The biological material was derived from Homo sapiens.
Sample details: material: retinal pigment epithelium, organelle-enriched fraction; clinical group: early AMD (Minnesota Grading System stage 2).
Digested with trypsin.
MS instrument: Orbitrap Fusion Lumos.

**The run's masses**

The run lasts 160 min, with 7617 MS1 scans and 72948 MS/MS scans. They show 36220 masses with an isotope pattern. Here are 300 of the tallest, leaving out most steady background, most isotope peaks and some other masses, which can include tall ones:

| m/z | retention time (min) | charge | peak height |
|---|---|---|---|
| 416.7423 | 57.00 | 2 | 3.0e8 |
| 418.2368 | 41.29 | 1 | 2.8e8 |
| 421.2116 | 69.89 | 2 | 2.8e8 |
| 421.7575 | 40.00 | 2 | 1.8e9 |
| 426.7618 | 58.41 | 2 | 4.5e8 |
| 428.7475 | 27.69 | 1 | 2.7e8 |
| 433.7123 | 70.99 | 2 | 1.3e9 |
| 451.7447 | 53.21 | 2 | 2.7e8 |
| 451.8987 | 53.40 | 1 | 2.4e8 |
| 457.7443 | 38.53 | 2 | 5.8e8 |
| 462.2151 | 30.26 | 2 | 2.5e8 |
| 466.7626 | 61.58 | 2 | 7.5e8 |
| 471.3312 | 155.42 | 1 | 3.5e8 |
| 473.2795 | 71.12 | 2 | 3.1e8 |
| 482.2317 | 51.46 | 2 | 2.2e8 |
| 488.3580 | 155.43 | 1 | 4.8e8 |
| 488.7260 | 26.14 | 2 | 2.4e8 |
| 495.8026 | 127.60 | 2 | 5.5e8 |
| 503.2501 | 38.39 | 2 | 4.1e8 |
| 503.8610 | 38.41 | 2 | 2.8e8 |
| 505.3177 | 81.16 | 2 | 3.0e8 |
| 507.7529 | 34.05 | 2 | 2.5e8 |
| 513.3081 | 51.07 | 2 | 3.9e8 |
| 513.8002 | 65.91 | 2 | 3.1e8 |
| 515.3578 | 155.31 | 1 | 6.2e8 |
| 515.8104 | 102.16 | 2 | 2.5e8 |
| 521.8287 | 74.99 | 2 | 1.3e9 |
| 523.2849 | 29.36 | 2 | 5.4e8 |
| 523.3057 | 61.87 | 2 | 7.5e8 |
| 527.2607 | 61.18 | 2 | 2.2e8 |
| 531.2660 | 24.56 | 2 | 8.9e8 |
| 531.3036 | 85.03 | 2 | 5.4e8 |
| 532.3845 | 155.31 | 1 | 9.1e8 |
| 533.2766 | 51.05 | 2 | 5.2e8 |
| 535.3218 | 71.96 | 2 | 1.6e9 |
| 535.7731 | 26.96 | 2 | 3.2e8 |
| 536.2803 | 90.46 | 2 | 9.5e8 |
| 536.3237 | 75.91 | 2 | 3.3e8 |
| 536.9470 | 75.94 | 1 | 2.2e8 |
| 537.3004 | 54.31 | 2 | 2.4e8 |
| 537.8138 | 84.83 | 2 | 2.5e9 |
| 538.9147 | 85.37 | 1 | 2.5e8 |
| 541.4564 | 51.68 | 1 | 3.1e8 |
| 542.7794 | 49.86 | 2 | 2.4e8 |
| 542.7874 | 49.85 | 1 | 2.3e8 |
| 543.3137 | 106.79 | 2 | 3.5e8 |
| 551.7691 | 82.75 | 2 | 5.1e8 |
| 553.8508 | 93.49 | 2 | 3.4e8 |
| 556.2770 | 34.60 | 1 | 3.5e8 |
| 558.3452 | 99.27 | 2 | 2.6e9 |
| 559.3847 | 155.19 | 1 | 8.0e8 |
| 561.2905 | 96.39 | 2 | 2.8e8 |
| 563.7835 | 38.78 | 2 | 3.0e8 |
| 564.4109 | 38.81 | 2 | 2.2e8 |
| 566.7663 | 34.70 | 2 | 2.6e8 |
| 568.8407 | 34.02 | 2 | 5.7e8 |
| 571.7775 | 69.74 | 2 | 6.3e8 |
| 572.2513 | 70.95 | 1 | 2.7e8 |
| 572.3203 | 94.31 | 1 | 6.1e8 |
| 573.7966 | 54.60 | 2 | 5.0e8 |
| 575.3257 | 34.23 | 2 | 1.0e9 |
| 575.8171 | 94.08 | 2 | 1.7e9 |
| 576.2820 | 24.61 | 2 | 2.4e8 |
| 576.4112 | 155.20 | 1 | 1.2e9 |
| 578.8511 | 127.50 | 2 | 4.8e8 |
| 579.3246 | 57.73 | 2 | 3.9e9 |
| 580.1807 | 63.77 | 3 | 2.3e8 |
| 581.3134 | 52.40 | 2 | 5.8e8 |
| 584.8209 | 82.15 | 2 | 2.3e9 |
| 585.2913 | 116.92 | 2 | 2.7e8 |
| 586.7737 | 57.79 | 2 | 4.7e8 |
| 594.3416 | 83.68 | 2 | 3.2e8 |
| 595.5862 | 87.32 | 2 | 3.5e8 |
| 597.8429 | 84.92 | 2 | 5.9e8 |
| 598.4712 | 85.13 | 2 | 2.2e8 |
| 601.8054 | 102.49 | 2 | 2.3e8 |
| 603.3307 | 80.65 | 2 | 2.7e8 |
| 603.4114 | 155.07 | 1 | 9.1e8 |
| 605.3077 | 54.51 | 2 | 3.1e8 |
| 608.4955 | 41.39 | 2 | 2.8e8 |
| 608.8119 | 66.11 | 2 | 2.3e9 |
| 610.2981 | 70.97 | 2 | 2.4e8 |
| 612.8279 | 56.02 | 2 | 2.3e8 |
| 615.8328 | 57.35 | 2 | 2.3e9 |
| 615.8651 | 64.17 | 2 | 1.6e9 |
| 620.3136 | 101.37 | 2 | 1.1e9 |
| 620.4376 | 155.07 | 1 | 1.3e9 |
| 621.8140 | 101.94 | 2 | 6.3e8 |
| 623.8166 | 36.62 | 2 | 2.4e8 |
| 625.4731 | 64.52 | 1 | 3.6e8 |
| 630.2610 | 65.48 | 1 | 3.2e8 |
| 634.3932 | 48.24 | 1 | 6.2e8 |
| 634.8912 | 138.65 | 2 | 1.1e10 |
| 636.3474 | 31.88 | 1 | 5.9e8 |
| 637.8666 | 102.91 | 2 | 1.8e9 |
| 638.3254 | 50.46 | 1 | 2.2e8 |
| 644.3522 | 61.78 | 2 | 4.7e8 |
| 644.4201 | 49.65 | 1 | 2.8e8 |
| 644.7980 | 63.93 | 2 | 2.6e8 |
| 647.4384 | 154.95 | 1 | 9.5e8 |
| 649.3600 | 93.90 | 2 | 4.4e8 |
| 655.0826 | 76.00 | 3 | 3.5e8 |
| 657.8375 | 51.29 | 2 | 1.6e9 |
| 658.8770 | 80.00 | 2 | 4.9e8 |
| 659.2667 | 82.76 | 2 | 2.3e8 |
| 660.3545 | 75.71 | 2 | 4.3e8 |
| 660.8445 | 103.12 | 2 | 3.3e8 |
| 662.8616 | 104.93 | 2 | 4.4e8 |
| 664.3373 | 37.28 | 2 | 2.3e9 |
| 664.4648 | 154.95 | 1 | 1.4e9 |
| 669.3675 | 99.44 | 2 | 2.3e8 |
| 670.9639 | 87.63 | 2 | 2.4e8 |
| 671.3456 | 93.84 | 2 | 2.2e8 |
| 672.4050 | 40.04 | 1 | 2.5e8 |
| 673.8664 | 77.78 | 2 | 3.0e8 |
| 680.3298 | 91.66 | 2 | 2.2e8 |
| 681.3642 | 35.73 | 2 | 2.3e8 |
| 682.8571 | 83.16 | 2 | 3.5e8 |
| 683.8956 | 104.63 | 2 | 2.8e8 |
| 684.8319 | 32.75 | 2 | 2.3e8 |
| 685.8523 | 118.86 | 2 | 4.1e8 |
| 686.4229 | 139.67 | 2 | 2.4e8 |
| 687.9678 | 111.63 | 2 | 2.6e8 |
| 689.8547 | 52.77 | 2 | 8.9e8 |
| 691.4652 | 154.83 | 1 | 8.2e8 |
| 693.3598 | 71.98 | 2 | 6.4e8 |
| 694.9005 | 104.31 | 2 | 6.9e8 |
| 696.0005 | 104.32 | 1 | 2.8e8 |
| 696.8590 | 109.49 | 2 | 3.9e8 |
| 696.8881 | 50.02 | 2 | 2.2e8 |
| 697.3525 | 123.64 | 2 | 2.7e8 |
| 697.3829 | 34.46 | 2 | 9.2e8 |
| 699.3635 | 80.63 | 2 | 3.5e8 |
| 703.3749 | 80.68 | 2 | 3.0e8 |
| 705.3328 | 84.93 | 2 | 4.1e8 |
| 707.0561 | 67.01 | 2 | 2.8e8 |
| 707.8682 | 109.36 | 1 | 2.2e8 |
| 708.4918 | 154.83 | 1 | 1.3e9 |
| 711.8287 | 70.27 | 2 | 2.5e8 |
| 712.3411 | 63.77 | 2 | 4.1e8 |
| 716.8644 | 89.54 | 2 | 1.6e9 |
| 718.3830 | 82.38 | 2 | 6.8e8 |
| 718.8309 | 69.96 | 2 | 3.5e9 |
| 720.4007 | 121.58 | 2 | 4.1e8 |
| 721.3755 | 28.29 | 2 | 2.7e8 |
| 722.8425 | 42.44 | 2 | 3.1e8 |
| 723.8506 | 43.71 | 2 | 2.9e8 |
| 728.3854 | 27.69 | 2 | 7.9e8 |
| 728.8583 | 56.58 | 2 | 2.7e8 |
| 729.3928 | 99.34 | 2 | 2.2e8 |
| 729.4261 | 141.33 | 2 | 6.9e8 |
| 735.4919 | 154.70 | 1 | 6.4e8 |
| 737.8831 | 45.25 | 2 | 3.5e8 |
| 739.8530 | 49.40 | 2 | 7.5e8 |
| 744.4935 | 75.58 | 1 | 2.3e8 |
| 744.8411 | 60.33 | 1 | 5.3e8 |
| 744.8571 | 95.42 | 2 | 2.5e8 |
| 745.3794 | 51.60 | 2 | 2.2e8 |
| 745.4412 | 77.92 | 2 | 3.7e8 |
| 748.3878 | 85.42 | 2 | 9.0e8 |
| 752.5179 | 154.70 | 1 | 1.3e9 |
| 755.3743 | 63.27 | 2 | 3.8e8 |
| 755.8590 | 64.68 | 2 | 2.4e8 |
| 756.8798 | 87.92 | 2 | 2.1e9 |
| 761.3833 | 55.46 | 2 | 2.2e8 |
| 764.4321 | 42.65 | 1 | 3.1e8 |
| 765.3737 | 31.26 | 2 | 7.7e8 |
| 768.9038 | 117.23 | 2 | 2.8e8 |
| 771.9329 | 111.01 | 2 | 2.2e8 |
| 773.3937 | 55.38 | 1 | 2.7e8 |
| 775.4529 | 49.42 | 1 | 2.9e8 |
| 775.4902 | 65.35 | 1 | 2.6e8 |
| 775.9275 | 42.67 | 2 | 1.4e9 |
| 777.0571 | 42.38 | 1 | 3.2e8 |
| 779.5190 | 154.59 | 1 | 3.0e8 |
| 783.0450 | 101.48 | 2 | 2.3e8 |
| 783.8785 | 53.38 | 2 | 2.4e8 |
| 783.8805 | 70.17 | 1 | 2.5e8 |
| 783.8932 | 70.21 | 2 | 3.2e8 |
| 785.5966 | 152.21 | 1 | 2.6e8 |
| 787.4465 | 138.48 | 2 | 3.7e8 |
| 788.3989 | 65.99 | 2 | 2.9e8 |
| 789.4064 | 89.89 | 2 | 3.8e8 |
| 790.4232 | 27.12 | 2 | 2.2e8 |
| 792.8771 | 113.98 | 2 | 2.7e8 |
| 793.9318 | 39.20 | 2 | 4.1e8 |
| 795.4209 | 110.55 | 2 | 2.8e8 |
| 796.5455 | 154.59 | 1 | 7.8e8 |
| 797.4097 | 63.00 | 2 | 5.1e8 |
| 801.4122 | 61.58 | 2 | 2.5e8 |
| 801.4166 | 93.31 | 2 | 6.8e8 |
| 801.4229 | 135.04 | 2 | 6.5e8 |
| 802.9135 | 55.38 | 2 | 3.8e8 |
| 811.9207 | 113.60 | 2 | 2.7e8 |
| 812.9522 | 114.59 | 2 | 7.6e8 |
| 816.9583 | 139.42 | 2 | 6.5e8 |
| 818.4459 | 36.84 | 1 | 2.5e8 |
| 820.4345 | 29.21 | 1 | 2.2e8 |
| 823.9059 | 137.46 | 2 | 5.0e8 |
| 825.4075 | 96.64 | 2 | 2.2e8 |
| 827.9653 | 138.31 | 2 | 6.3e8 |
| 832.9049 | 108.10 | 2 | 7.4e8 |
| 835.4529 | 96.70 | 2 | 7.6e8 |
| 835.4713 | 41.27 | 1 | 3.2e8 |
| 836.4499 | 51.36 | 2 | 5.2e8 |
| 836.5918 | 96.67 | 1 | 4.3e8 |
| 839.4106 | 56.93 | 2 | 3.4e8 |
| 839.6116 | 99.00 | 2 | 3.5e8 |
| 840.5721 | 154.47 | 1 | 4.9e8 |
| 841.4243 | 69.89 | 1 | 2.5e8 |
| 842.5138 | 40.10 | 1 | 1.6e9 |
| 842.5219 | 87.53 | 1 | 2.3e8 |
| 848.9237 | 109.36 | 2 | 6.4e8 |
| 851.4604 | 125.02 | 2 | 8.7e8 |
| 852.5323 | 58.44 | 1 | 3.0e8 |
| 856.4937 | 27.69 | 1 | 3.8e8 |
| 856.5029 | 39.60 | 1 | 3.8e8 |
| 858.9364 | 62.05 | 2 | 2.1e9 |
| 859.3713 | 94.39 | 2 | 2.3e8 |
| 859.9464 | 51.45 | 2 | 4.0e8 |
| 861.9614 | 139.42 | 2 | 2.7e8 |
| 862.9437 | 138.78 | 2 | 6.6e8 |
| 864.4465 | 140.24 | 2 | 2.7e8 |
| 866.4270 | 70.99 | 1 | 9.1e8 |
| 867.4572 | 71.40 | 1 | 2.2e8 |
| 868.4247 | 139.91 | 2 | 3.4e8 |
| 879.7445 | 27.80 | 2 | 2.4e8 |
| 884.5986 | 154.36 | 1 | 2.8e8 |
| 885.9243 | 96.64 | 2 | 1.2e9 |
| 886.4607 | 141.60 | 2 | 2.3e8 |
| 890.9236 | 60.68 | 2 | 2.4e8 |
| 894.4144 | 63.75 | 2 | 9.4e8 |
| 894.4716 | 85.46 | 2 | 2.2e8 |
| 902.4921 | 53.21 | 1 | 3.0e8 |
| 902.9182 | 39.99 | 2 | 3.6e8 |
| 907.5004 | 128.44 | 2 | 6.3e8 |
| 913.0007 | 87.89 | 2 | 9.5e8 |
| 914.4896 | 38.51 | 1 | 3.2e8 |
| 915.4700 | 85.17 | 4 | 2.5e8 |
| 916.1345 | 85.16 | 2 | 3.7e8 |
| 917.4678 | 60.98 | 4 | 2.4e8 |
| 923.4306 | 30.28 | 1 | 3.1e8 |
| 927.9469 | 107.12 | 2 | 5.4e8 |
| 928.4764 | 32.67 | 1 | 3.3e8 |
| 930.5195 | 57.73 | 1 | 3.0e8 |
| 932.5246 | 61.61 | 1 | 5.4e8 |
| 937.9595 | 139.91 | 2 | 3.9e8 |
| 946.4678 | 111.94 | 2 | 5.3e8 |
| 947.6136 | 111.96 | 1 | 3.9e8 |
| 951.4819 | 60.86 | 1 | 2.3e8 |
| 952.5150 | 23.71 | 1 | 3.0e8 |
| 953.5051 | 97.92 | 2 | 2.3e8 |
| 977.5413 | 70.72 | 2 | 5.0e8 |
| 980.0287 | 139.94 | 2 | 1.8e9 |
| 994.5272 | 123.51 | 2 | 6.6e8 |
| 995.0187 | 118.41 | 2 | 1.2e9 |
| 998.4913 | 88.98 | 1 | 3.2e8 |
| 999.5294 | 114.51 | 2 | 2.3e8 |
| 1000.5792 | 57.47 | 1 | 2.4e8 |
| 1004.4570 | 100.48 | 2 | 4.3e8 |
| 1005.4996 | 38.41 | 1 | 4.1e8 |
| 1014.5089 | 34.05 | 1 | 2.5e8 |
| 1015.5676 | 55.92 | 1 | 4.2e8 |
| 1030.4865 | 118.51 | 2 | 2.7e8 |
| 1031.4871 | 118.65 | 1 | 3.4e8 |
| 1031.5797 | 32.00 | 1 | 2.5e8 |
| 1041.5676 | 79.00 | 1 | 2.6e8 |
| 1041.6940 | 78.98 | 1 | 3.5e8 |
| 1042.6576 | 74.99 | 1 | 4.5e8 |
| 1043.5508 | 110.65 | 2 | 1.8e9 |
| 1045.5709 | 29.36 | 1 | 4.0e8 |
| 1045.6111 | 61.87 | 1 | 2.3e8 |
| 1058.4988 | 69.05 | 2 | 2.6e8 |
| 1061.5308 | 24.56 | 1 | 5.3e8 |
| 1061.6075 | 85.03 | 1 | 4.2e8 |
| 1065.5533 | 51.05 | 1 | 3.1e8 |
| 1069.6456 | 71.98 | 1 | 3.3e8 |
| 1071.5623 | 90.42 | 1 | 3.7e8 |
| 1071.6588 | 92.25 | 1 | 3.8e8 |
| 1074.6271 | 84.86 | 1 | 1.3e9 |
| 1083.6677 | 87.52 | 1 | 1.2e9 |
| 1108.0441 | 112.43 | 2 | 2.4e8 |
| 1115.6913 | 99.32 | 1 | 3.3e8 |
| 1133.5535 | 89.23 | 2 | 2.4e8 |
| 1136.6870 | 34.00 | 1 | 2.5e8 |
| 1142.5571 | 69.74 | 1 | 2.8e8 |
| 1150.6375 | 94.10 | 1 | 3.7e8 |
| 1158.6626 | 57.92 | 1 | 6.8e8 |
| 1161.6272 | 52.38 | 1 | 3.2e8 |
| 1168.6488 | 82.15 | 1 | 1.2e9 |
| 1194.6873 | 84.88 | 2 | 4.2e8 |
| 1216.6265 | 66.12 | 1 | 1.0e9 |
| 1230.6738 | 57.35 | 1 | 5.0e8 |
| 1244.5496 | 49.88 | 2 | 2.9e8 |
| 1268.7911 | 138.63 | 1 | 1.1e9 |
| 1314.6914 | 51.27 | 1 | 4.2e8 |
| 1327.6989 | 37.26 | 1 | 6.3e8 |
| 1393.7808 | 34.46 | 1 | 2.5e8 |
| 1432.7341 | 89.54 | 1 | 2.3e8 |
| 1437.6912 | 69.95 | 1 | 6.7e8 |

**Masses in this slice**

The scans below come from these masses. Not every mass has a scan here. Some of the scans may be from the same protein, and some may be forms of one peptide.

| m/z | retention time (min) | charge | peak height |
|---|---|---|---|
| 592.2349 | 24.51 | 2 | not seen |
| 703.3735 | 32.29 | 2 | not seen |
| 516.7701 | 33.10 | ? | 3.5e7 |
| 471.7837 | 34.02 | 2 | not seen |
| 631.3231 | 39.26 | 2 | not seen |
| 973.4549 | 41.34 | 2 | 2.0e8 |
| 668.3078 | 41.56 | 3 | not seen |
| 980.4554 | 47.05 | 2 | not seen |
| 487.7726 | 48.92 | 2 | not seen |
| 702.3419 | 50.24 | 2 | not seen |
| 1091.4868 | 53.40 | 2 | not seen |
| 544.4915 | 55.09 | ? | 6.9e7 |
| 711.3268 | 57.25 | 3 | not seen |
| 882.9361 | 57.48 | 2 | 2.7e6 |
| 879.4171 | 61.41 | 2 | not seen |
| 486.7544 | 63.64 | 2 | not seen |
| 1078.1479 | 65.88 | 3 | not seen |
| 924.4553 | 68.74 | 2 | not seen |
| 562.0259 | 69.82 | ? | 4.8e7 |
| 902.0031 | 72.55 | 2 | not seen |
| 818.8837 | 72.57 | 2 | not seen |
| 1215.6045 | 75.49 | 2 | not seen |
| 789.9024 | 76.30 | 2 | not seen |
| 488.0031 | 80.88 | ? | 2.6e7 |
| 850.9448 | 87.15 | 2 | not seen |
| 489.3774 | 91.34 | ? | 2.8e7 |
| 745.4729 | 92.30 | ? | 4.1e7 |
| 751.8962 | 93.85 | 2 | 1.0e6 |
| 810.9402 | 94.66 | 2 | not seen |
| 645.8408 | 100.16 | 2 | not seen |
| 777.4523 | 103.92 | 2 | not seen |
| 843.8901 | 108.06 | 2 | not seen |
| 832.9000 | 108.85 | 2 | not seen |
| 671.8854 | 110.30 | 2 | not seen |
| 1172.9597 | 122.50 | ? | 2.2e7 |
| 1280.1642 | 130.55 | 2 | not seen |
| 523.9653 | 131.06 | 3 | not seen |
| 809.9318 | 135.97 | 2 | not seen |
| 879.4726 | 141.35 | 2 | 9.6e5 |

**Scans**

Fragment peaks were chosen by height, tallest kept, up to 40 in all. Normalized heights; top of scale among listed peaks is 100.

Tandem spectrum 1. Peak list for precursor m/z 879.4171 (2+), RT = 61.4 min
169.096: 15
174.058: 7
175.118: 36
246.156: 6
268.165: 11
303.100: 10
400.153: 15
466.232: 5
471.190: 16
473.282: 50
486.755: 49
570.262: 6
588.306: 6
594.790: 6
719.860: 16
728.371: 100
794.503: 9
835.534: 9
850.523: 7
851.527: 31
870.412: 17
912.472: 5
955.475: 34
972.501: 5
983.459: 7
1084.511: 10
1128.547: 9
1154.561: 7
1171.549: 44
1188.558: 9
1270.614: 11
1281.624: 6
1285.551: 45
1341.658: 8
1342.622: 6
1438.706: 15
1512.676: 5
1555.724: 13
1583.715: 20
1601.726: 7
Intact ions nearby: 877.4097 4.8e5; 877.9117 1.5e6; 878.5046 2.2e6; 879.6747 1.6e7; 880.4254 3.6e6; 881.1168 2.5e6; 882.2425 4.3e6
Labelled peaks:
  169.096 internal PA
  174.058 b1
  175.118 y1
  246.156 y2
  268.165 internal PAV
  303.100 b2
  400.153 b3
  471.190 b4
  473.282 y4
  486.755 y8^2
  570.262 b5
  588.306 y5
  594.790 y10^2
  719.860 y13-NH3^2
  728.371 y13^2
  870.412 prec-H2O^2
  955.475 y8-NH3
  972.501 y8
  1084.511 y9-NH3
  1171.549 y10-NH3
  1270.614 y11-NH3
  1285.551 b11
  1341.658 y12-NH3
  1438.706 y13-NH3
  1512.676 b13
  1555.724 a14
  1583.715 b14
Sequence: [Acetyl]-MEPAVSEPMRDQVAR
Estimated probability: 99%

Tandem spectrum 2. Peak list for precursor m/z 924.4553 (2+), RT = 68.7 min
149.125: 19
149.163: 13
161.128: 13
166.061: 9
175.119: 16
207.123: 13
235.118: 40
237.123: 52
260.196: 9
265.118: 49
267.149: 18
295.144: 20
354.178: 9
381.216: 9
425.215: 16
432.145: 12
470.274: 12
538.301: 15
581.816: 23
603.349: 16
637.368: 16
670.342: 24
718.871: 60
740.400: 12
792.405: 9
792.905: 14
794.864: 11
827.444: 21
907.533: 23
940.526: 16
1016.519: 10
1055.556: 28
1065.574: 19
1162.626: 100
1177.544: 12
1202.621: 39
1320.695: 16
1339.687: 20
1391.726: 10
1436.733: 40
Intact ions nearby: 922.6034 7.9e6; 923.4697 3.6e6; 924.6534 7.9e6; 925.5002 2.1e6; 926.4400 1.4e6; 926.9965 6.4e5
Labelled peaks: none made
Sequence: unidentified
Several fragments fit a peptide of similar m/z: FFYAGTPPAGLAADSHVK (2+, m/z 924.97): b2 295.144, y4 470.274, y11 1065.574, y12 1162.626, y14 1320.695, y15 1391.726

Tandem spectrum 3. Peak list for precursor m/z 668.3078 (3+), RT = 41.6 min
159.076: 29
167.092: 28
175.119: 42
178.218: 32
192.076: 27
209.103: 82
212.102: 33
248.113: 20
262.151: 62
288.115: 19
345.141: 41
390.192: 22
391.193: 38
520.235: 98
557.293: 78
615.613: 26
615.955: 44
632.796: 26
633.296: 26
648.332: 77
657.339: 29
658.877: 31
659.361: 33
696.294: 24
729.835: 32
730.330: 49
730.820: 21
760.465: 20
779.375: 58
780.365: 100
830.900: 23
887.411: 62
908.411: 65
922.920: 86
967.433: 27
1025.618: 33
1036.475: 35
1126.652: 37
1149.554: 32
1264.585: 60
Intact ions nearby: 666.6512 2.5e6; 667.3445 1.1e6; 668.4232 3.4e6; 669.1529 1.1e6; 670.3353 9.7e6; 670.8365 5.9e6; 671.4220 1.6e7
Labelled peaks:
  159.076 b2
  175.119 y1
  212.102 b3-H2O
  262.151 y2
  345.141 b4
  390.192 y6^2
  391.193 y3
  520.235 y4
  632.796 y10^2
  633.296 y10^2+i
  648.332 y5
  729.835 y11^2
  730.330 y11^2+i
  779.375 y6
  780.365 y12^2
  887.411 y14^2
  908.411 y7
  922.920 y15^2
  1036.475 y8
  1149.554 y9
  1264.585 y10
Sequence: GTADVTH[Carbamidomethyl]DLQEMKEESR
Estimated probability: 90%

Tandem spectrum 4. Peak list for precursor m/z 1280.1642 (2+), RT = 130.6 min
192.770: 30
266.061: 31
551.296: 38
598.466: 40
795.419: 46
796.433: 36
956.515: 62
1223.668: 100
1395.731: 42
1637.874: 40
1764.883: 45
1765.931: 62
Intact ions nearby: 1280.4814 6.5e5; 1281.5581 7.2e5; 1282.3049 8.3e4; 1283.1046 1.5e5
Labelled peaks:
  551.296 b6
  795.419 b8
  956.515 y8
  1223.668 y11
  1395.731 y13
  1764.883 y17
Sequence: AATHGLMLGALQGDGPLPAELEELR
Estimated probability: 60%
Close rivals: something unlisted (40%)

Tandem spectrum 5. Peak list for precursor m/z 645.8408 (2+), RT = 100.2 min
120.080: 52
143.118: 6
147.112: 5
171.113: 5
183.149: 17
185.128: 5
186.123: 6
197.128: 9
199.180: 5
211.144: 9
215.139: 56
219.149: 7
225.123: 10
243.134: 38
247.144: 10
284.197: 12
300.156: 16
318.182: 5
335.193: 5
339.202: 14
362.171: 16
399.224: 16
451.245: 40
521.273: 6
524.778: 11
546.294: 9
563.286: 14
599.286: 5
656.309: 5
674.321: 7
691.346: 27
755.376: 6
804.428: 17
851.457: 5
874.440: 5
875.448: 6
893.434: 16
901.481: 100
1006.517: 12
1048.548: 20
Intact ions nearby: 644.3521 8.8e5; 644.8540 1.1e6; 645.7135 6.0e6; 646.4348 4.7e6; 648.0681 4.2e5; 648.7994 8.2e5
Labelled peaks:
  120.080 imm F
  147.112 y1
  183.149 internal PI-CO
  211.144 internal PI
  215.139 a2
  225.123 b2-H2O
  243.134 b2
  339.202 internal PIQ
  451.245 y8^2
  524.778 y9^2
  563.286 y5
  599.286 internal PIQME
  656.309 internal PIQMEG
  674.321 y6-NH3
  691.346 y6
  804.428 y7
  901.481 y8
  1048.548 y9
Sequence: ELFPIQMEGVK
Estimated probability: 99%

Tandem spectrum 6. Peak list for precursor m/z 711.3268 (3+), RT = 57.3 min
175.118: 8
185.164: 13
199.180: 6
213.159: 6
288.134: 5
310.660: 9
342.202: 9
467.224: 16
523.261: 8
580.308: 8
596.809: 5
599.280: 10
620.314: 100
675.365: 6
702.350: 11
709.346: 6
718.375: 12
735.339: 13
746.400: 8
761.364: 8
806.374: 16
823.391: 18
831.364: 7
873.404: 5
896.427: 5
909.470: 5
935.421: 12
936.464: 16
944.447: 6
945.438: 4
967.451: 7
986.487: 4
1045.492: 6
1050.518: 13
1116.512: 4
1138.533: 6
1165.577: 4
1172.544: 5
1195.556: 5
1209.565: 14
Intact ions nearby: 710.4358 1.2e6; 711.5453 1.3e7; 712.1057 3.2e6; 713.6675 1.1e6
Labelled peaks:
  175.118 y1
  310.660 y5^2
  467.224 b4
  523.261 y4
  580.308 b5
  599.280 b10^2
  620.314 y5
  709.346 b6
  735.339 y6
  806.374 y7
  823.391 b7
  935.421 y8
  1050.518 b9
Sequence: SELHIENLNM[Oxidation]EADPGQYR
Estimated probability: 99%

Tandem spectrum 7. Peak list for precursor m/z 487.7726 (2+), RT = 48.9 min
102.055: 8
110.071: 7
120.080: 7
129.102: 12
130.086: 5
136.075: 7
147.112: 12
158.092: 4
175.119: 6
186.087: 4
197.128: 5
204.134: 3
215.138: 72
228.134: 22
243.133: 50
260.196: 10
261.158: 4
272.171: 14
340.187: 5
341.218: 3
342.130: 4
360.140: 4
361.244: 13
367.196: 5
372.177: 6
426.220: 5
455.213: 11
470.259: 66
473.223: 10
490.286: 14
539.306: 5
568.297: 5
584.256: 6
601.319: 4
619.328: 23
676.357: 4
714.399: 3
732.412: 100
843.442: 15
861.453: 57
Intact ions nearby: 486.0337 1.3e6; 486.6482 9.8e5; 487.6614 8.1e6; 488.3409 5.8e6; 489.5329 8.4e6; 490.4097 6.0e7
Labelled peaks:
  102.055 imm E
  129.102 y1-H2O
  130.086 y1-NH3
  147.112 y1
  215.138 a2
  243.133 b2
  260.196 y2
  342.130 internal EET-H2O
  360.140 internal EET
  361.244 y3
  372.177 internal ELE
  473.223 internal LEET
  490.286 y4
  601.319 y5-H2O
  619.328 y5
  714.399 y6-H2O
  732.412 y6
  843.442 y7-H2O
  861.453 y7
Sequence: IELEETIK
Estimated probability: 99%

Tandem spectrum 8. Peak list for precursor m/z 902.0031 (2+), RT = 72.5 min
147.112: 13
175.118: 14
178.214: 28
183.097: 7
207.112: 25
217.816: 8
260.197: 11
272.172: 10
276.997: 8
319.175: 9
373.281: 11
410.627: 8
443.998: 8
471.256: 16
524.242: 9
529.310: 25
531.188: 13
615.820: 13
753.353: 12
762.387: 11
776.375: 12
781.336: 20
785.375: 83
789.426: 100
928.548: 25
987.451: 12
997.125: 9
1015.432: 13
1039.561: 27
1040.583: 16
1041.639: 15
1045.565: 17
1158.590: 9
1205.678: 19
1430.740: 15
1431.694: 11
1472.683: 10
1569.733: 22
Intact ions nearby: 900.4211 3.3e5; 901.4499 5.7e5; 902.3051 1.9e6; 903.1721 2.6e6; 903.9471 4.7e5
Labelled peaks:
  147.112 y1
  260.197 y2
  373.281 y3
  471.256 b4
  615.820 b11^2
  762.387 b6
  928.548 y9
  1041.639 y10
  1045.565 b9
  1430.740 b13
Sequence: KINDQYIAVQGAELIK
Estimated probability: 99%
Probable co-eluting peptide: SFPC[Carbamidomethyl]GSEHLPYPLGSR (2+, m/z 902.43): y1 175.118, y3 319.175, y5 529.310, y7 789.426, b9 1015.432

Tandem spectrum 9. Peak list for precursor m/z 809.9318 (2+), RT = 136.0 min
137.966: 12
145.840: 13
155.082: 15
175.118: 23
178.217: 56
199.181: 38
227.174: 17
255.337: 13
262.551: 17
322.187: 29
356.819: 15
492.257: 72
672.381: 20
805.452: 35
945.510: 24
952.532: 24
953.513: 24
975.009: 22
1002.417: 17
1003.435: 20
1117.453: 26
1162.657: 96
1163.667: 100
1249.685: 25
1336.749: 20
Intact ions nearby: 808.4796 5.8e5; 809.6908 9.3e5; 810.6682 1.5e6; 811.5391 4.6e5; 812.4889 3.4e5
Labelled peaks:
  175.118 y1
  492.257 y4
  805.452 y7
  952.532 y8
  1162.657 y10
  1163.667 y10+i
  1249.685 y11
  1336.749 y12
Sequence: AGPGSSPLFSLLPGYR
Estimated probability: 90%

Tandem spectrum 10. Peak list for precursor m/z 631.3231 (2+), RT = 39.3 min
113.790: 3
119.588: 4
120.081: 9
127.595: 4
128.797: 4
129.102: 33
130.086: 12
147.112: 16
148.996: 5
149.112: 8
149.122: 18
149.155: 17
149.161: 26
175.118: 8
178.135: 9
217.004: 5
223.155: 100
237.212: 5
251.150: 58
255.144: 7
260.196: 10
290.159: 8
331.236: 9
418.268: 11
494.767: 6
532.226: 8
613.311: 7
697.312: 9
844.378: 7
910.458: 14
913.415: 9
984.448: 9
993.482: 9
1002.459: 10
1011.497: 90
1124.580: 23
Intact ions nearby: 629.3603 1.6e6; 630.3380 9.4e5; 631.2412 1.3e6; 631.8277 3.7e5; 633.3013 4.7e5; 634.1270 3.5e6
Labelled peaks:
  120.081 imm F
  129.102 y1-H2O
  130.086 y1-NH3
  147.112 y1
  223.155 a2
  251.150 b2
  260.196 y2
  331.236 y3
  418.268 y4
  697.312 b6
  844.378 b7
  910.458 y8
  913.415 b8-H2O
  984.448 b9-H2O
  993.482 y9-H2O
  1002.459 b9
  1011.497 y9
  1124.580 y10
Sequence: HITSEEFSALK
Estimated probability: 99%

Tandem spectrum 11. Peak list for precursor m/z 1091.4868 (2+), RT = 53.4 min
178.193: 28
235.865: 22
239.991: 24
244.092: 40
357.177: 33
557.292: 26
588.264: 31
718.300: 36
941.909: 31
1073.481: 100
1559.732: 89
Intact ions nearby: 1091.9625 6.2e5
Labelled peaks:
  244.092 b2
  357.177 b3
Sequence: DQLAADMYNFMAKEGEYGK picked at isotope +1
Estimated probability: 60%
Close rivals: something unlisted (40%)

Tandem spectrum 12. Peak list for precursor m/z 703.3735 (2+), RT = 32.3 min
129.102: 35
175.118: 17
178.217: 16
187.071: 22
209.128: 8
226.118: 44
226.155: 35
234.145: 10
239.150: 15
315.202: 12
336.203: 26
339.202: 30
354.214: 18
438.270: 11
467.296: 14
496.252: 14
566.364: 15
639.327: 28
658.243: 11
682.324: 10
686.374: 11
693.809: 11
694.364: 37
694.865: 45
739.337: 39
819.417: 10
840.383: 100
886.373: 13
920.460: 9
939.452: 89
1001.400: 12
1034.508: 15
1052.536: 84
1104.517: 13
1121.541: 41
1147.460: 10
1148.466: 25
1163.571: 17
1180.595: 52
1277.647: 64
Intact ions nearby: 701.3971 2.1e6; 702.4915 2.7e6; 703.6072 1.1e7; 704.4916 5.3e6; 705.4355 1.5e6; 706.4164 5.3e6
Labelled peaks:
  175.118 y1
  187.071 internal GE
  209.128 b2-NH3
  226.118 internal PQ
  226.155 b2
  336.203 b3-H2O
  339.202 internal PQL
  354.214 b3
  438.270 internal PQLV
  467.296 b4
  496.252 y4
  566.364 b5
  639.327 y12^2
  694.364 prec-H2O^2
  694.865 prec-NH3^2
  739.337 y7
  840.383 y8
  939.452 y9
  1052.536 y10
  1163.571 y11-NH3
  1180.595 y11
  1277.647 y12
Sequence: KPQLVTGGESFSR
Estimated probability: 99%

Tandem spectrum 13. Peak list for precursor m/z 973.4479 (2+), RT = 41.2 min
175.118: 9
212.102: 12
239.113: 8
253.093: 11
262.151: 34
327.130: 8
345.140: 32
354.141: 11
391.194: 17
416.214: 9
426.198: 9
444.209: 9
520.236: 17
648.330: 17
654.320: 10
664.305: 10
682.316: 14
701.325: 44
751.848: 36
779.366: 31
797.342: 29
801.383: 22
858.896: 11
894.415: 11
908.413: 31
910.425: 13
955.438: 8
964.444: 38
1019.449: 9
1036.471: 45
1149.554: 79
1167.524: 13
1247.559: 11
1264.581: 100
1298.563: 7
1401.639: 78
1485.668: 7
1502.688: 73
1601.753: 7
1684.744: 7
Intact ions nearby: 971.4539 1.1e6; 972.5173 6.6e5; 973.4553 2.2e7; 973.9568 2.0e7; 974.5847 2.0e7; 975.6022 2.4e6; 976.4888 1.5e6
Compared with scan 3, the neutral mass is about 57.02 Da lighter. Recurring here: scan 3's y3, y4, y5, y6, y7, y8, y9 and y10. Shifted by that mass, divided by the ion's charge: that scan's y11^2 to 701.325, y12^2 to 751.848, y14^2 to 858.896, y15^2 to 894.415.
Labelled peaks:
  175.118 y1
  212.102 b3-H2O
  239.113 internal TH
  253.093 internal HD
  262.151 y2
  327.130 b4-H2O
  345.140 b4
  354.141 internal THD
  391.194 y3
  416.214 a5
  426.198 b5-H2O
  444.209 b5
  520.236 y4
  648.330 y5
  654.320 a7
  664.305 b7-H2O
  682.316 b7
  701.325 y11^2
  751.848 y12^2
  779.366 y6
  797.342 b8
  801.383 y13^2
  858.896 y14^2
  894.415 y15^2
  908.413 y7
  910.425 b9
  964.444 prec-H2O^2
  1019.449 y8-NH3
  1036.471 y8
  1149.554 y9
  1167.524 b11
  1247.559 y10-NH3
  1264.581 y10
  1298.563 b12
  1401.639 y11
  1485.668 y12-NH3
  1502.688 y12
  1601.753 y13
  1684.744 b15
Sequence: GTADVTHDLQEMKEESR
Estimated probability: 99%

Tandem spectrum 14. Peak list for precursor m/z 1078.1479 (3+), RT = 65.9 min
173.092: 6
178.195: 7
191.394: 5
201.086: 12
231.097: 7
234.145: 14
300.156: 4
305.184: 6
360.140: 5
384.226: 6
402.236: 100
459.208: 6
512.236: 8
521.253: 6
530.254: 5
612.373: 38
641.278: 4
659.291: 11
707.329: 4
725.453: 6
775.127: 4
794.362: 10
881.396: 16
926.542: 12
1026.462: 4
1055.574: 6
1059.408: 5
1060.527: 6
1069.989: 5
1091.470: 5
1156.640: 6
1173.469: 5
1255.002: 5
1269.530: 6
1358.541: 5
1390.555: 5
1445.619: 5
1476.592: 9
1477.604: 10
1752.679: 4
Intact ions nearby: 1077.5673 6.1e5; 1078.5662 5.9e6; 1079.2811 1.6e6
Labelled peaks:
  173.092 a2
  201.086 b2
  231.097 internal TE
  234.145 y2
  300.156 b3
  305.184 y3
  360.140 internal TEE
  384.226 y4-H2O
  402.236 y4
  459.208 internal EVTE
  512.236 b5-H2O
  530.254 b5
  612.373 y6
  641.278 b6-H2O
  659.291 b6
  725.453 y7
  926.542 y9
  1055.574 y10
  1156.640 y11
  1445.619 b13
Sequence: AEVTEEVEDGKEEDEEEETENSLPIPASK
Estimated probability: 90%

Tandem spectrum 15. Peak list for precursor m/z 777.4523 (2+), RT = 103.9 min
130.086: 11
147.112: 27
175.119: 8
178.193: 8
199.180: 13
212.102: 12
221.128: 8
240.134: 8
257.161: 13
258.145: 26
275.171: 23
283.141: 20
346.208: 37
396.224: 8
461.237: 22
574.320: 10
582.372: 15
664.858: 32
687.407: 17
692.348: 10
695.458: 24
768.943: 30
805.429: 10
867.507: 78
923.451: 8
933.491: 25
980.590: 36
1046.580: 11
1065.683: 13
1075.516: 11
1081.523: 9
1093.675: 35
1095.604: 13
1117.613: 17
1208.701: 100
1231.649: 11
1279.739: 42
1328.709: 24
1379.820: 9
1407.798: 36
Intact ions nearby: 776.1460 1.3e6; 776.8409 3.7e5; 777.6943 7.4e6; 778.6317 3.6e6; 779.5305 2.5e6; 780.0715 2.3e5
Labelled peaks:
  130.086 y1-NH3
  147.112 y1
  257.161 y2-H2O
  258.145 y2-NH3
  275.171 y2
  346.208 y3
  461.237 y4
  574.320 y5
  582.372 b5
  687.407 y6
  695.458 b6
  768.943 prec-NH3^2
  867.507 b8
  980.590 b9
  1065.683 a10
  1093.675 b10
  1208.701 b11
  1279.739 b12
  1407.798 b13
Sequence: RLQALLGDLLDAQK
Estimated probability: 99%

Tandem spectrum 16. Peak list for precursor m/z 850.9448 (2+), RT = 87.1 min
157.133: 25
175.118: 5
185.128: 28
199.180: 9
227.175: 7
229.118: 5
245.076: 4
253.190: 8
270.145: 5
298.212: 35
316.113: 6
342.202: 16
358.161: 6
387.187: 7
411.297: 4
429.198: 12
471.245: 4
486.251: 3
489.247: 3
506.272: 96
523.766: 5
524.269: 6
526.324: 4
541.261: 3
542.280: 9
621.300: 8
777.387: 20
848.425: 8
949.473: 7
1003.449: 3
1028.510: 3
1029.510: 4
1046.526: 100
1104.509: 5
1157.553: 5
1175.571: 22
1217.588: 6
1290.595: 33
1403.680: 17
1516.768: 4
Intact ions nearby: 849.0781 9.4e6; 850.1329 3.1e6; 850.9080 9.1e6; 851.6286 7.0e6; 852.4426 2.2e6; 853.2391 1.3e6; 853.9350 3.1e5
Labelled peaks:
  157.133 a2
  175.118 y1
  185.128 b2
  199.180 internal II-CO
  227.175 internal II
  229.118 internal LD
  245.076 internal DE
  270.145 internal PTA
  298.212 b3
  342.202 internal ILD
  358.161 internal LDE
  411.297 b4
  471.245 internal ILDE
  489.247 y4-NH3
  506.272 y4
  523.766 y10^2
  524.269 y10^2+i
  526.324 b5
  541.261 internal PTAGVD
  621.300 y5
  777.387 y7
  848.425 y8
  949.473 y9
  1028.510 y10-H2O
  1029.510 y10-H2O+i
  1046.526 y10
  1157.553 y11-H2O
  1175.571 y11
  1290.595 y12
  1403.680 y13
  1516.768 y14
Sequence: AIILDEPTAGVDPYAR
Estimated probability: 99%

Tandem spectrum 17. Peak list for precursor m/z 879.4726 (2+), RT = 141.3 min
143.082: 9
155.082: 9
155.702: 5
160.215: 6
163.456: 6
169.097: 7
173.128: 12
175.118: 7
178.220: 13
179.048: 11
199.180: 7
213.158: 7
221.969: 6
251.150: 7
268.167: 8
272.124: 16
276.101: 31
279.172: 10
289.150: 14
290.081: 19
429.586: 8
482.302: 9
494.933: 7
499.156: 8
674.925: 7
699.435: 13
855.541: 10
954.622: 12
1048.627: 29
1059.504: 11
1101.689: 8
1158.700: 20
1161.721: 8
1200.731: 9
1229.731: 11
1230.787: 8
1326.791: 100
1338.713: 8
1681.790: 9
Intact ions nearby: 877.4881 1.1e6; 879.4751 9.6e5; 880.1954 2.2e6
Labelled peaks:
  175.118 y1
  213.158 b2
  699.435 b6
  1059.504 y8
Sequence: VLYLPLFM[Oxidation]EAFSRR
Estimated probability: 50%
Close rivals: something unlisted (50%)

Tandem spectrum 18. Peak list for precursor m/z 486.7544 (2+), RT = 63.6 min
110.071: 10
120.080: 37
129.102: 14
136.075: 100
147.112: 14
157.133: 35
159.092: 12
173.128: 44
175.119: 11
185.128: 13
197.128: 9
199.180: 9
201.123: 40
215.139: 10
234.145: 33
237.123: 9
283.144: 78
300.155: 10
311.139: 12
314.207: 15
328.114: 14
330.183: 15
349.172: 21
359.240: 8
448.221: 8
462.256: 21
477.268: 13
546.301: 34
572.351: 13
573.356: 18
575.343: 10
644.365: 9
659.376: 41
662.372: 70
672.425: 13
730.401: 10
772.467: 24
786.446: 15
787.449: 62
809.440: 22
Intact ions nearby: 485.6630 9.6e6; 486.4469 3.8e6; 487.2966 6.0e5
Labelled peaks:
  120.080 imm F
  129.102 y1-H2O
  136.075 imm Y
  147.112 y1
  173.128 internal SI-CO
  201.123 internal SI
  234.145 y2
  283.144 a2
  311.139 b2
  314.207 internal SII
  349.172 y3
  462.256 y4
  575.343 y5
  644.365 y6-H2O
  662.372 y6
  809.440 y7
Sequence: YFSIIDSK
Estimated probability: 99%
Probable co-eluting peptide: ALDVNVALR (2+, m/z 485.79): y1 175.119, b2 185.128, b3 300.155, y3 359.240, y5 572.351, y7 786.446

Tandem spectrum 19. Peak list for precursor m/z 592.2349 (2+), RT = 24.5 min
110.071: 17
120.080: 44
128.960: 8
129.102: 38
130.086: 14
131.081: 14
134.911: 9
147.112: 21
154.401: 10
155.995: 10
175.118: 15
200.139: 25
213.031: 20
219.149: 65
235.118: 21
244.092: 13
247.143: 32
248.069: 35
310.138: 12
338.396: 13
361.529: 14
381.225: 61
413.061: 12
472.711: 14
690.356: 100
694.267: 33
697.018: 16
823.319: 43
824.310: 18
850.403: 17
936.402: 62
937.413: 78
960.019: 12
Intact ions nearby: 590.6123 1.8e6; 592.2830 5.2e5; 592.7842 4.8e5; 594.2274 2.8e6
Labelled peaks:
  175.118 y1
  248.069 b2
  694.267 y5
  823.319 y6
  936.402 y7
Sequence: SC[Carbamidomethyl]LENNC[Carbamidomethyl]MR
Estimated probability: 99%

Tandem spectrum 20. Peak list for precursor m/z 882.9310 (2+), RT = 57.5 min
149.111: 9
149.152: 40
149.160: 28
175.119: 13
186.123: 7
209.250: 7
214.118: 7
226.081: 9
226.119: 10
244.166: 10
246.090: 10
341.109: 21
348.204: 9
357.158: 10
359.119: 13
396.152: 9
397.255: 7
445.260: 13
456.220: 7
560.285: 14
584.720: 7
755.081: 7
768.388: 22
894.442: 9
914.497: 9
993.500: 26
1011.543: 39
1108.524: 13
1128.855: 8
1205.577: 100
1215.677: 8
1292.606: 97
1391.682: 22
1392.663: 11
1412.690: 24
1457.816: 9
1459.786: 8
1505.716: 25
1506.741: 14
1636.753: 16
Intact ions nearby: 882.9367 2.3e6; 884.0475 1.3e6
Labelled peaks:
  175.119 y1
  186.123 internal NV-CO
  214.118 internal NV
  246.090 internal MN
  357.158 b3-NH3
  456.220 b4-NH3
  560.285 b5
  894.442 y7
  993.500 y8
  1108.524 y9
  1205.577 y10
  1292.606 y11
  1391.682 y12
  1505.716 y13
  1636.753 y14
Sequence: KMNVSPDVNYEELAR
Estimated probability: 99%

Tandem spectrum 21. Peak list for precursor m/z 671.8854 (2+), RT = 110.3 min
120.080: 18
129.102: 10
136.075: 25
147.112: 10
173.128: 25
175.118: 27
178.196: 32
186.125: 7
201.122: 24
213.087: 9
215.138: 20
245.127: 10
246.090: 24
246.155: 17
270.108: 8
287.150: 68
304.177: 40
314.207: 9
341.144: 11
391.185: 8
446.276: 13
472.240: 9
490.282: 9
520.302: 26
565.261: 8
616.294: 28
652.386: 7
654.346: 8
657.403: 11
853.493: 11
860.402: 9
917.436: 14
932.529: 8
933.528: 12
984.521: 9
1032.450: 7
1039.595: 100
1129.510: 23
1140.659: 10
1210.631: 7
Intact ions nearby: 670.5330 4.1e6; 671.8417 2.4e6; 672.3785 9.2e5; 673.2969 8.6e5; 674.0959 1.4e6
Labelled peaks:
  120.080 imm F
  175.118 y1
  246.155 y2
  287.150 b2-NH3
  304.177 b2
  490.282 y4
  520.302 y9^2
  853.493 b7
  1039.595 y9
Sequence: FRPPLLEMLAR
Estimated probability: 99%

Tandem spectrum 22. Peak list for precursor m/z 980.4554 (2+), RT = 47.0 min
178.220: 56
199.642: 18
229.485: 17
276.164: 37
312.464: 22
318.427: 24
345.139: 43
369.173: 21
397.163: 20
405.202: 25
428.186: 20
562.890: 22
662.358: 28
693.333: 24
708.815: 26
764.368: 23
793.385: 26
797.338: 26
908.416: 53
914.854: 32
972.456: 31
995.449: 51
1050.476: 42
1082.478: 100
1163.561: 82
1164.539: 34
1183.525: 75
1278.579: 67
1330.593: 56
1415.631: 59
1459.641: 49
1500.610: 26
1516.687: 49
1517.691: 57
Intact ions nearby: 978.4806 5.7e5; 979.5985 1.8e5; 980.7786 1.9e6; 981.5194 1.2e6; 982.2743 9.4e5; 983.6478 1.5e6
Against scan 13, the neutral mass is about 14.02 Da heavier. Shared peaks include scan 13's b4 and b8. Moved by the same mass: scan 13's y2 to 276.164, y3 to 405.202, y5 to 662.358, y6 to 793.385, y8 to 1050.476.
Labelled peaks:
  276.164 y2
  345.139 b4
  405.202 y3
  662.358 y5
  793.385 y6
  797.338 b8
  1050.476 y8
  1163.561 y9
  1278.579 y10
  1415.631 y11
  1516.687 y12
  1517.691 y12+i
Sequence: GTADVTHDLQEMKEESR[Methyl]
Estimated probability: 65%
Close rivals: GTADVTHDLQEMKEE[Methyl]SR (20%); something unlisted (15%)
Too few site-determining ions to place the modification firmly.

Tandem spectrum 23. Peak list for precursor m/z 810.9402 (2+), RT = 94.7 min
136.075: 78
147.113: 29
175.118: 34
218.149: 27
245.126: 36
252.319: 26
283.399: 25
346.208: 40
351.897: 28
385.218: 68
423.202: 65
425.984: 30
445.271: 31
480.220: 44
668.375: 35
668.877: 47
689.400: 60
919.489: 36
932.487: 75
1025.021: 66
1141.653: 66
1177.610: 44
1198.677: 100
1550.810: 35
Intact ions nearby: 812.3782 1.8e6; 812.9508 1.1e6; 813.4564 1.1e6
Labelled peaks:
  147.113 y1
  218.149 y2
  346.208 y3
  423.202 b4
  445.271 y4
  480.220 b5
  668.375 y12^2
  668.877 y12^2+i
  689.400 y6
  932.487 b9
  1141.653 y10
  1198.677 y11
Sequence: DGIHGPLLEPFVQAK
Estimated probability: 99%

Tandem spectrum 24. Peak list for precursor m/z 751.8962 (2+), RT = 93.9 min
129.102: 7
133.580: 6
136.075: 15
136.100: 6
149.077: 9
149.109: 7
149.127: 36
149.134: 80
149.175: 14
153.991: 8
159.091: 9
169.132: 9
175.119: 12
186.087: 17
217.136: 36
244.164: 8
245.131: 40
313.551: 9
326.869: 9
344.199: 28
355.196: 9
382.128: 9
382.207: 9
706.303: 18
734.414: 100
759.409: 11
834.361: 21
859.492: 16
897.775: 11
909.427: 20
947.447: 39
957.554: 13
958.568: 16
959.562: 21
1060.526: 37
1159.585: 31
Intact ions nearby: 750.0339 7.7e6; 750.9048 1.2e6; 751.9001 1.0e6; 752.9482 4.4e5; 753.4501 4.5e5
Labelled peaks:
  217.136 a2
  245.131 b2
  344.199 b3
  706.303 y6
  834.361 y7
  947.447 y8
  1060.526 y9
  1159.585 y10
Sequence: MLVVLLQGTREED
Estimated probability: 99%

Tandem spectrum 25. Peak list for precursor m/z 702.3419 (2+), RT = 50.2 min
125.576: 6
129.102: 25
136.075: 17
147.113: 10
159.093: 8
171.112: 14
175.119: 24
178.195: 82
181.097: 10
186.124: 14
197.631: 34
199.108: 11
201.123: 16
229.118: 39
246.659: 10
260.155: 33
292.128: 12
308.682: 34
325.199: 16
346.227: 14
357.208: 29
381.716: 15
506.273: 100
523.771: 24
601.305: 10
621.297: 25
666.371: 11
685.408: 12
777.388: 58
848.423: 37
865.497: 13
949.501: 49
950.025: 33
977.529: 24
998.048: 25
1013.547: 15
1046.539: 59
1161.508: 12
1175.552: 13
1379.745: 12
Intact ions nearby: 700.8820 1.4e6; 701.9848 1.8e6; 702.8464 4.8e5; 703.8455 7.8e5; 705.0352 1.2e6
Compared with scan 16, the neutral mass is about 297.21 Da lighter. Shared peaks include scan 16's y1, y4, y5, y7, y8, y10 and y10^2. Shifted by that mass: scan 16's b5 to 229.118 (b2 here).
Labelled peaks:
  136.075 imm Y
  171.112 internal PT-CO
  175.119 y1
  181.097 internal PT-H2O
  199.108 internal PT
  201.123 a2
  229.118 b2
  506.273 y4
  523.771 y10^2
  621.297 y5
  777.388 y7
  848.423 y8
  1046.539 y10
Sequence: LDEPTAGVDPYAR
Estimated probability: 99%

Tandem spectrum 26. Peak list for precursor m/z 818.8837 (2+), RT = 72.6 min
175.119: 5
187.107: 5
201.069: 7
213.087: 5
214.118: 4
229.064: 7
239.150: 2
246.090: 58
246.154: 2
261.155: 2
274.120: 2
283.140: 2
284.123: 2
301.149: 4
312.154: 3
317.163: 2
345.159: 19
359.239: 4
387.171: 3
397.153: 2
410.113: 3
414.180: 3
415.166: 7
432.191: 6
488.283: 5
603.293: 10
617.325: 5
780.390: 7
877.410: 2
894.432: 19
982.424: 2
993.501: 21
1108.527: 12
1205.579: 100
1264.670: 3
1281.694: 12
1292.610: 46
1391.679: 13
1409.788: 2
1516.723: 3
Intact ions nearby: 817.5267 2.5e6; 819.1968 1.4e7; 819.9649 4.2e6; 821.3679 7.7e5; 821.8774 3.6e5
Relative to scan 20, the neutral mass is about 128.09 Da lighter. Recurring here: that scan's y1, y7, y8, y9, y10, y11 and y12. Shifted by that mass: scan 20's b5 to 432.191 (b4 here).
Labelled peaks:
  175.119 y1
  187.107 internal VS
  213.087 internal PD
  214.118 internal NV
  229.064 b2-NH3
  246.090 b2
  246.154 y2
  283.140 internal NVS-H2O
  301.149 internal NVS
  312.154 internal PDV
  317.163 a3
  345.159 b3
  359.239 y3
  414.180 b4-H2O
  415.166 b4-NH3
  432.191 b4
  488.283 y4
  603.293 y10^2
  617.325 y5
  780.390 y6
  877.410 y7-NH3
  894.432 y7
  993.501 y8
  1108.527 y9
  1205.579 y10
  1292.610 y11
  1391.679 y12
Sequence: MNVSPDVNYEELAR
Estimated probability: 99%

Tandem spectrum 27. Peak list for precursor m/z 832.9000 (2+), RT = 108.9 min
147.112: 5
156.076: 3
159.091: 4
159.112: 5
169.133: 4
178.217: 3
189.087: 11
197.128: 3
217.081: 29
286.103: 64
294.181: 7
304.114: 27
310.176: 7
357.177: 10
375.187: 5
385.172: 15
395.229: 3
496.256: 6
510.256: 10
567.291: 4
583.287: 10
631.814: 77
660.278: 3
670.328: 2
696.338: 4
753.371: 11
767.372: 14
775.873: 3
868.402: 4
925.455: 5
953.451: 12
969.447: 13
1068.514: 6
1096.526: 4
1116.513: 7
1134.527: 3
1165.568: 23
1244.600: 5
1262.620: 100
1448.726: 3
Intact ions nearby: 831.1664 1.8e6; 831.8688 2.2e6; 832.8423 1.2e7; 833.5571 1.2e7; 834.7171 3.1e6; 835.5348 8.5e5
Labelled peaks:
  147.112 y1
  159.091 imm W
  169.133 internal VP-CO
  189.087 a2
  197.128 internal VP
  217.081 b2
  286.103 b3-H2O
  294.181 internal VPP
  304.114 b3
  310.176 y2
  385.172 b4-H2O
  395.229 internal PPVT
  496.256 y3
  510.256 internal PPVTD
  567.291 y4
  583.287 y9^2
  631.814 y10^2
  696.338 internal PPVTDW
  753.371 y5
  868.402 y6
  969.447 y7
  1068.514 y8
  1165.568 y9
  1244.600 y10-H2O
  1262.620 y10
  1448.726 y12
Sequence: SESVPPVTDWAWYK
Estimated probability: 99%

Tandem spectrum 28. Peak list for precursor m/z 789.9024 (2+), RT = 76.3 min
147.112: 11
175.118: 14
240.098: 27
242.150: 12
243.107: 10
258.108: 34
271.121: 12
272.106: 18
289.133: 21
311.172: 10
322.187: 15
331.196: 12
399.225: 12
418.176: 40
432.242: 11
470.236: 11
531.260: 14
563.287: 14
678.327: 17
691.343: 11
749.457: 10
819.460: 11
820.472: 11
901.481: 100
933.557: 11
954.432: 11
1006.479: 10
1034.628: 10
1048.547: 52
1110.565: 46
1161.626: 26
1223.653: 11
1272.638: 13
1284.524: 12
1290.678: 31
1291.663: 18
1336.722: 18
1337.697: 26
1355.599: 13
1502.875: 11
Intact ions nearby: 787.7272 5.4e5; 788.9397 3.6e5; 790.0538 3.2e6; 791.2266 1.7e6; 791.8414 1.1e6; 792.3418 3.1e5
Against scan 5, this peptide measures about 288.12 Da heavier. The peaks in common include scan 5's y1, y5, y6, y8 and y9. Moved by the same mass: that scan's b2 to 531.260 (b4 here).
Labelled peaks:
  147.112 y1
  242.150 internal IQ
  271.121 b2-H2O
  272.106 b2-NH3
  289.133 b2
  418.176 b3
  432.242 y4
  531.260 b4
  563.287 y5
  678.327 b5
  691.343 y6
  901.481 y8
  1048.547 y9
  1161.626 y10
  1290.678 y11
Sequence: C[Carbamidomethyl]KELFPIQMEGVK
Estimated probability: 99%
Probable co-eluting peptide: NQNIGFNNAAFITR (2+, m/z 790.40): y1 175.118, b2 243.107, b4 470.236, y10 1110.565, y11 1223.653, y12 1337.697

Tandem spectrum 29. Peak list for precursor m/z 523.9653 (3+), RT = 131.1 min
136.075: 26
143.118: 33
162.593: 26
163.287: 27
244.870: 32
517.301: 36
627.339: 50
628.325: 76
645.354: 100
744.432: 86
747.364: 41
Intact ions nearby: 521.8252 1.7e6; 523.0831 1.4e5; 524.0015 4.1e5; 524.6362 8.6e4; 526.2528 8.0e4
Labelled peaks:
  517.301 y4
  627.339 y5-H2O
  628.325 y5-NH3
  645.354 y5
  744.432 y6
Sequence: ATQLLEGLVQELQK
Estimated probability: 60%
Close rivals: something unlisted (40%)

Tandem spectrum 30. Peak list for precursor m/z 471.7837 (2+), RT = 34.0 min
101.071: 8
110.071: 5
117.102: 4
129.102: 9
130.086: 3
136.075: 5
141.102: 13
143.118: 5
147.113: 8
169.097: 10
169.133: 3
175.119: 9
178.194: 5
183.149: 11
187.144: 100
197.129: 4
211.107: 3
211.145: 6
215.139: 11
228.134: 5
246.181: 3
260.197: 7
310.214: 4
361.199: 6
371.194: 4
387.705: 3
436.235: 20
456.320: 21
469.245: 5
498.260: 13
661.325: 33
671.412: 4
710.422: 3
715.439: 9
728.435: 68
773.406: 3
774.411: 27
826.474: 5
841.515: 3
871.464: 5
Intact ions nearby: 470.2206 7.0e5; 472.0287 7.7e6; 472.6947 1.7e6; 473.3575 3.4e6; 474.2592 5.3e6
Labelled peaks:
  101.071 imm Q
  129.102 y1-H2O
  130.086 y1-NH3
  147.113 y1
  187.144 a2
  197.129 b2-H2O
  215.139 b2
  260.197 y2
  310.214 internal PVL
  456.320 y4
  469.245 b5-H2O
  671.412 y6
  710.422 y7-H2O
  728.435 y7
  841.515 y8
Sequence: TLGSQPVLK
Estimated probability: 99%

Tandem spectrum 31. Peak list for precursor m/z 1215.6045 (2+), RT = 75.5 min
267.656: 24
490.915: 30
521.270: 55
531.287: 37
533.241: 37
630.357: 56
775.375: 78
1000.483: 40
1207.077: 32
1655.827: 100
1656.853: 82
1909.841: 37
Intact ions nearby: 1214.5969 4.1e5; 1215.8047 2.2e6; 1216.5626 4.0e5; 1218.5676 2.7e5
Labelled peaks:
  531.287 y5
  630.357 y6
  775.375 b6
  1000.483 b8
  1207.077 prec-NH3^2
  1655.827 y16
Sequence: FTFHLEPQAQATQVSDVPATSR
Estimated probability: 60%
Close rivals: something unlisted (40%)

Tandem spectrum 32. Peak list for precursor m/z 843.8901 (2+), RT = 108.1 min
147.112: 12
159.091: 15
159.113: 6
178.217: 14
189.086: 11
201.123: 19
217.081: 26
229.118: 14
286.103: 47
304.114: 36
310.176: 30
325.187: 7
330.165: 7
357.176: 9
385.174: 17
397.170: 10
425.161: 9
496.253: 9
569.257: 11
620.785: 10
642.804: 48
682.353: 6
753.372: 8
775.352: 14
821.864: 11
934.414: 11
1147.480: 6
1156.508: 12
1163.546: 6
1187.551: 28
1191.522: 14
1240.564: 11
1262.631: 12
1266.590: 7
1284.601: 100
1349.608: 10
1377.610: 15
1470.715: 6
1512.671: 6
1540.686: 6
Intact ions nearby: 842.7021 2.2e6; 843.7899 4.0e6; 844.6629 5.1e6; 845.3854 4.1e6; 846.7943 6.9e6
Compared with scan 27, the neutral mass is about 21.98 Da heavier. The peaks in common include that scan's b2, b3, y1, y2, y3 and y5. Shifted by that mass, divided by the ion's charge: that scan's y9 to 1187.551, y10 to 1284.601, y10^2 to 642.804, y12 to 1470.715.
Labelled peaks:
  147.112 y1
  159.091 imm W
  189.086 a2
  201.123 internal VT
  217.081 b2
  286.103 b3-H2O
  304.114 b3
  310.176 y2
  385.174 b4-H2O
  496.253 y3
  642.804 y10^2
  753.372 y5
  934.414 b9
  1187.551 y9
  1191.522 b11
  1266.590 y10-H2O
  1284.601 y10
  1349.608 a12
  1377.610 b12
  1470.715 y12
  1512.671 a13
  1540.686 b13
Sequence: SESVPPVTDWAWYK plus a sodium ion in place of a proton (+21.982 Da), site not determined
Estimated probability: 90%

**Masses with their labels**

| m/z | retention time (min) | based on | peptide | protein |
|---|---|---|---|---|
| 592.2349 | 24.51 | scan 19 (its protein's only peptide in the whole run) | SC[Carbamidomethyl]LENNC[Carbamidomethyl]MR | CLUL1 (rests on one peptide) |
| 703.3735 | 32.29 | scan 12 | KPQLVTGGESFSR | ABHD3 |
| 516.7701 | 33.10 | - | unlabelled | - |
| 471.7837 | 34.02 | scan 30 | TLGSQPVLK | SEMA4A |
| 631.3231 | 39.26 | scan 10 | HITSEEFSALK | MTMR14 |
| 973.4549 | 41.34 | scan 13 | GTADVTHDLQEMKEESR | SLC2A1 |
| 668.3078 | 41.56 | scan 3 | GTADVTH[Carbamidomethyl]DLQEMKEESR | SLC2A1 |
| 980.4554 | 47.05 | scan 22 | GTADVTHDLQEMKEESR[Methyl] (site uncertain) | SLC2A1 |
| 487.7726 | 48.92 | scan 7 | IELEETIK | NDUFA6 |
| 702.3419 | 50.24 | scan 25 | LDEPTAGVDPYAR | ABCA2 |
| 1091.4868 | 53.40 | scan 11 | DQLAADMYNFMAKEGEYGK picked at isotope +1 (uncertain) | ARHGAP17, if the peptide is right |
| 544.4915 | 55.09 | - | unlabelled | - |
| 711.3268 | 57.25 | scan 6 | SELHIENLNM[Oxidation]EADPGQYR | BSG |
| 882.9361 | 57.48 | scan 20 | KMNVSPDVNYEELAR | PSMC3 |
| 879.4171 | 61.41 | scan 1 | [Acetyl]-MEPAVSEPMRDQVAR | NSDHL |
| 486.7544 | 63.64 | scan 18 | YFSIIDSK | FICD |
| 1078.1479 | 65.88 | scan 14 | AEVTEEVEDGKEEDEEEETENSLPIPASK | SLK |
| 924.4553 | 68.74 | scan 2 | unlabelled | - |
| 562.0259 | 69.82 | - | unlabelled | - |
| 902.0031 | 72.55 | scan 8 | KINDQYIAVQGAELIK | TMEM168 |
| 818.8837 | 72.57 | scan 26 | MNVSPDVNYEELAR | PSMC3 |
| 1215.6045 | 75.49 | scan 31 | FTFHLEPQAQATQVSDVPATSR (uncertain) | CCDC22, if the peptide is right |
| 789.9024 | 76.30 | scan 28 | C[Carbamidomethyl]KELFPIQMEGVK | TOMM40 |
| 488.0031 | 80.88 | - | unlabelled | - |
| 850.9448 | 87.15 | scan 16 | AIILDEPTAGVDPYAR | ABCA2 |
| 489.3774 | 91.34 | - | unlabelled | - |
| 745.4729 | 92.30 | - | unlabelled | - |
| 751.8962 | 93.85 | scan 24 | MLVVLLQGTREED | ANXA6 |
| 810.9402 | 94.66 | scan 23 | DGIHGPLLEPFVQAK | TYK2 |
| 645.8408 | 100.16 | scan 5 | ELFPIQMEGVK | TOMM40 |
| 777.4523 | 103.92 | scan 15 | RLQALLGDLLDAQK | ABCA2 |
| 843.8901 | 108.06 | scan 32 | SESVPPVTDWAWYK, carrying a sodium ion in place of a proton (+21.982 Da) at an undetermined site | BSG |
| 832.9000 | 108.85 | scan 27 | SESVPPVTDWAWYK | BSG |
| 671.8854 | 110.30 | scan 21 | FRPPLLEMLAR | WDR7 |
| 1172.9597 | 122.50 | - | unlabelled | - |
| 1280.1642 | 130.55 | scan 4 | AATHGLMLGALQGDGPLPAELEELR (uncertain) | RUSF1, if the peptide is right |
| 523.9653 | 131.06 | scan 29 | ATQLLEGLVQELQK (uncertain) | STAT5A (or a close relative), if the peptide is right |
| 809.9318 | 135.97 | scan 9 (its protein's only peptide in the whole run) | AGPGSSPLFSLLPGYR | SMG9 (rests on one peptide) |
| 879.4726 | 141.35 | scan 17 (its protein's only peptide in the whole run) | VLYLPLFM[Oxidation]EAFSRR (uncertain) | PRAMEF1, if the peptide is right (rests on one peptide) |

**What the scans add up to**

- Scans 5 and 28: 2 peptides of Mitochondrial import receptor subunit TOM40 homolog (TOMM40, O96008). These scans cover residues 90-102 of its 361 residues.
- Scans 6, 27 and 32: 2 peptides of Basigin (BSG, P35613). These scans cover residues 244-257 and 283-300 of its 385 residues.
- Scans 15, 16 and 25: 3 peptides of ATP-binding cassette sub-family A member 2 (ABCA2, Q9BZC7). These scans cover residues 318-331 and 1143-1158 of its 2435 residues.
- Scans 20 and 26: 2 peptides of 26S proteasome regulatory subunit 6A (PSMC3, P17980). These scans cover residues 372-386 of its 439 residues.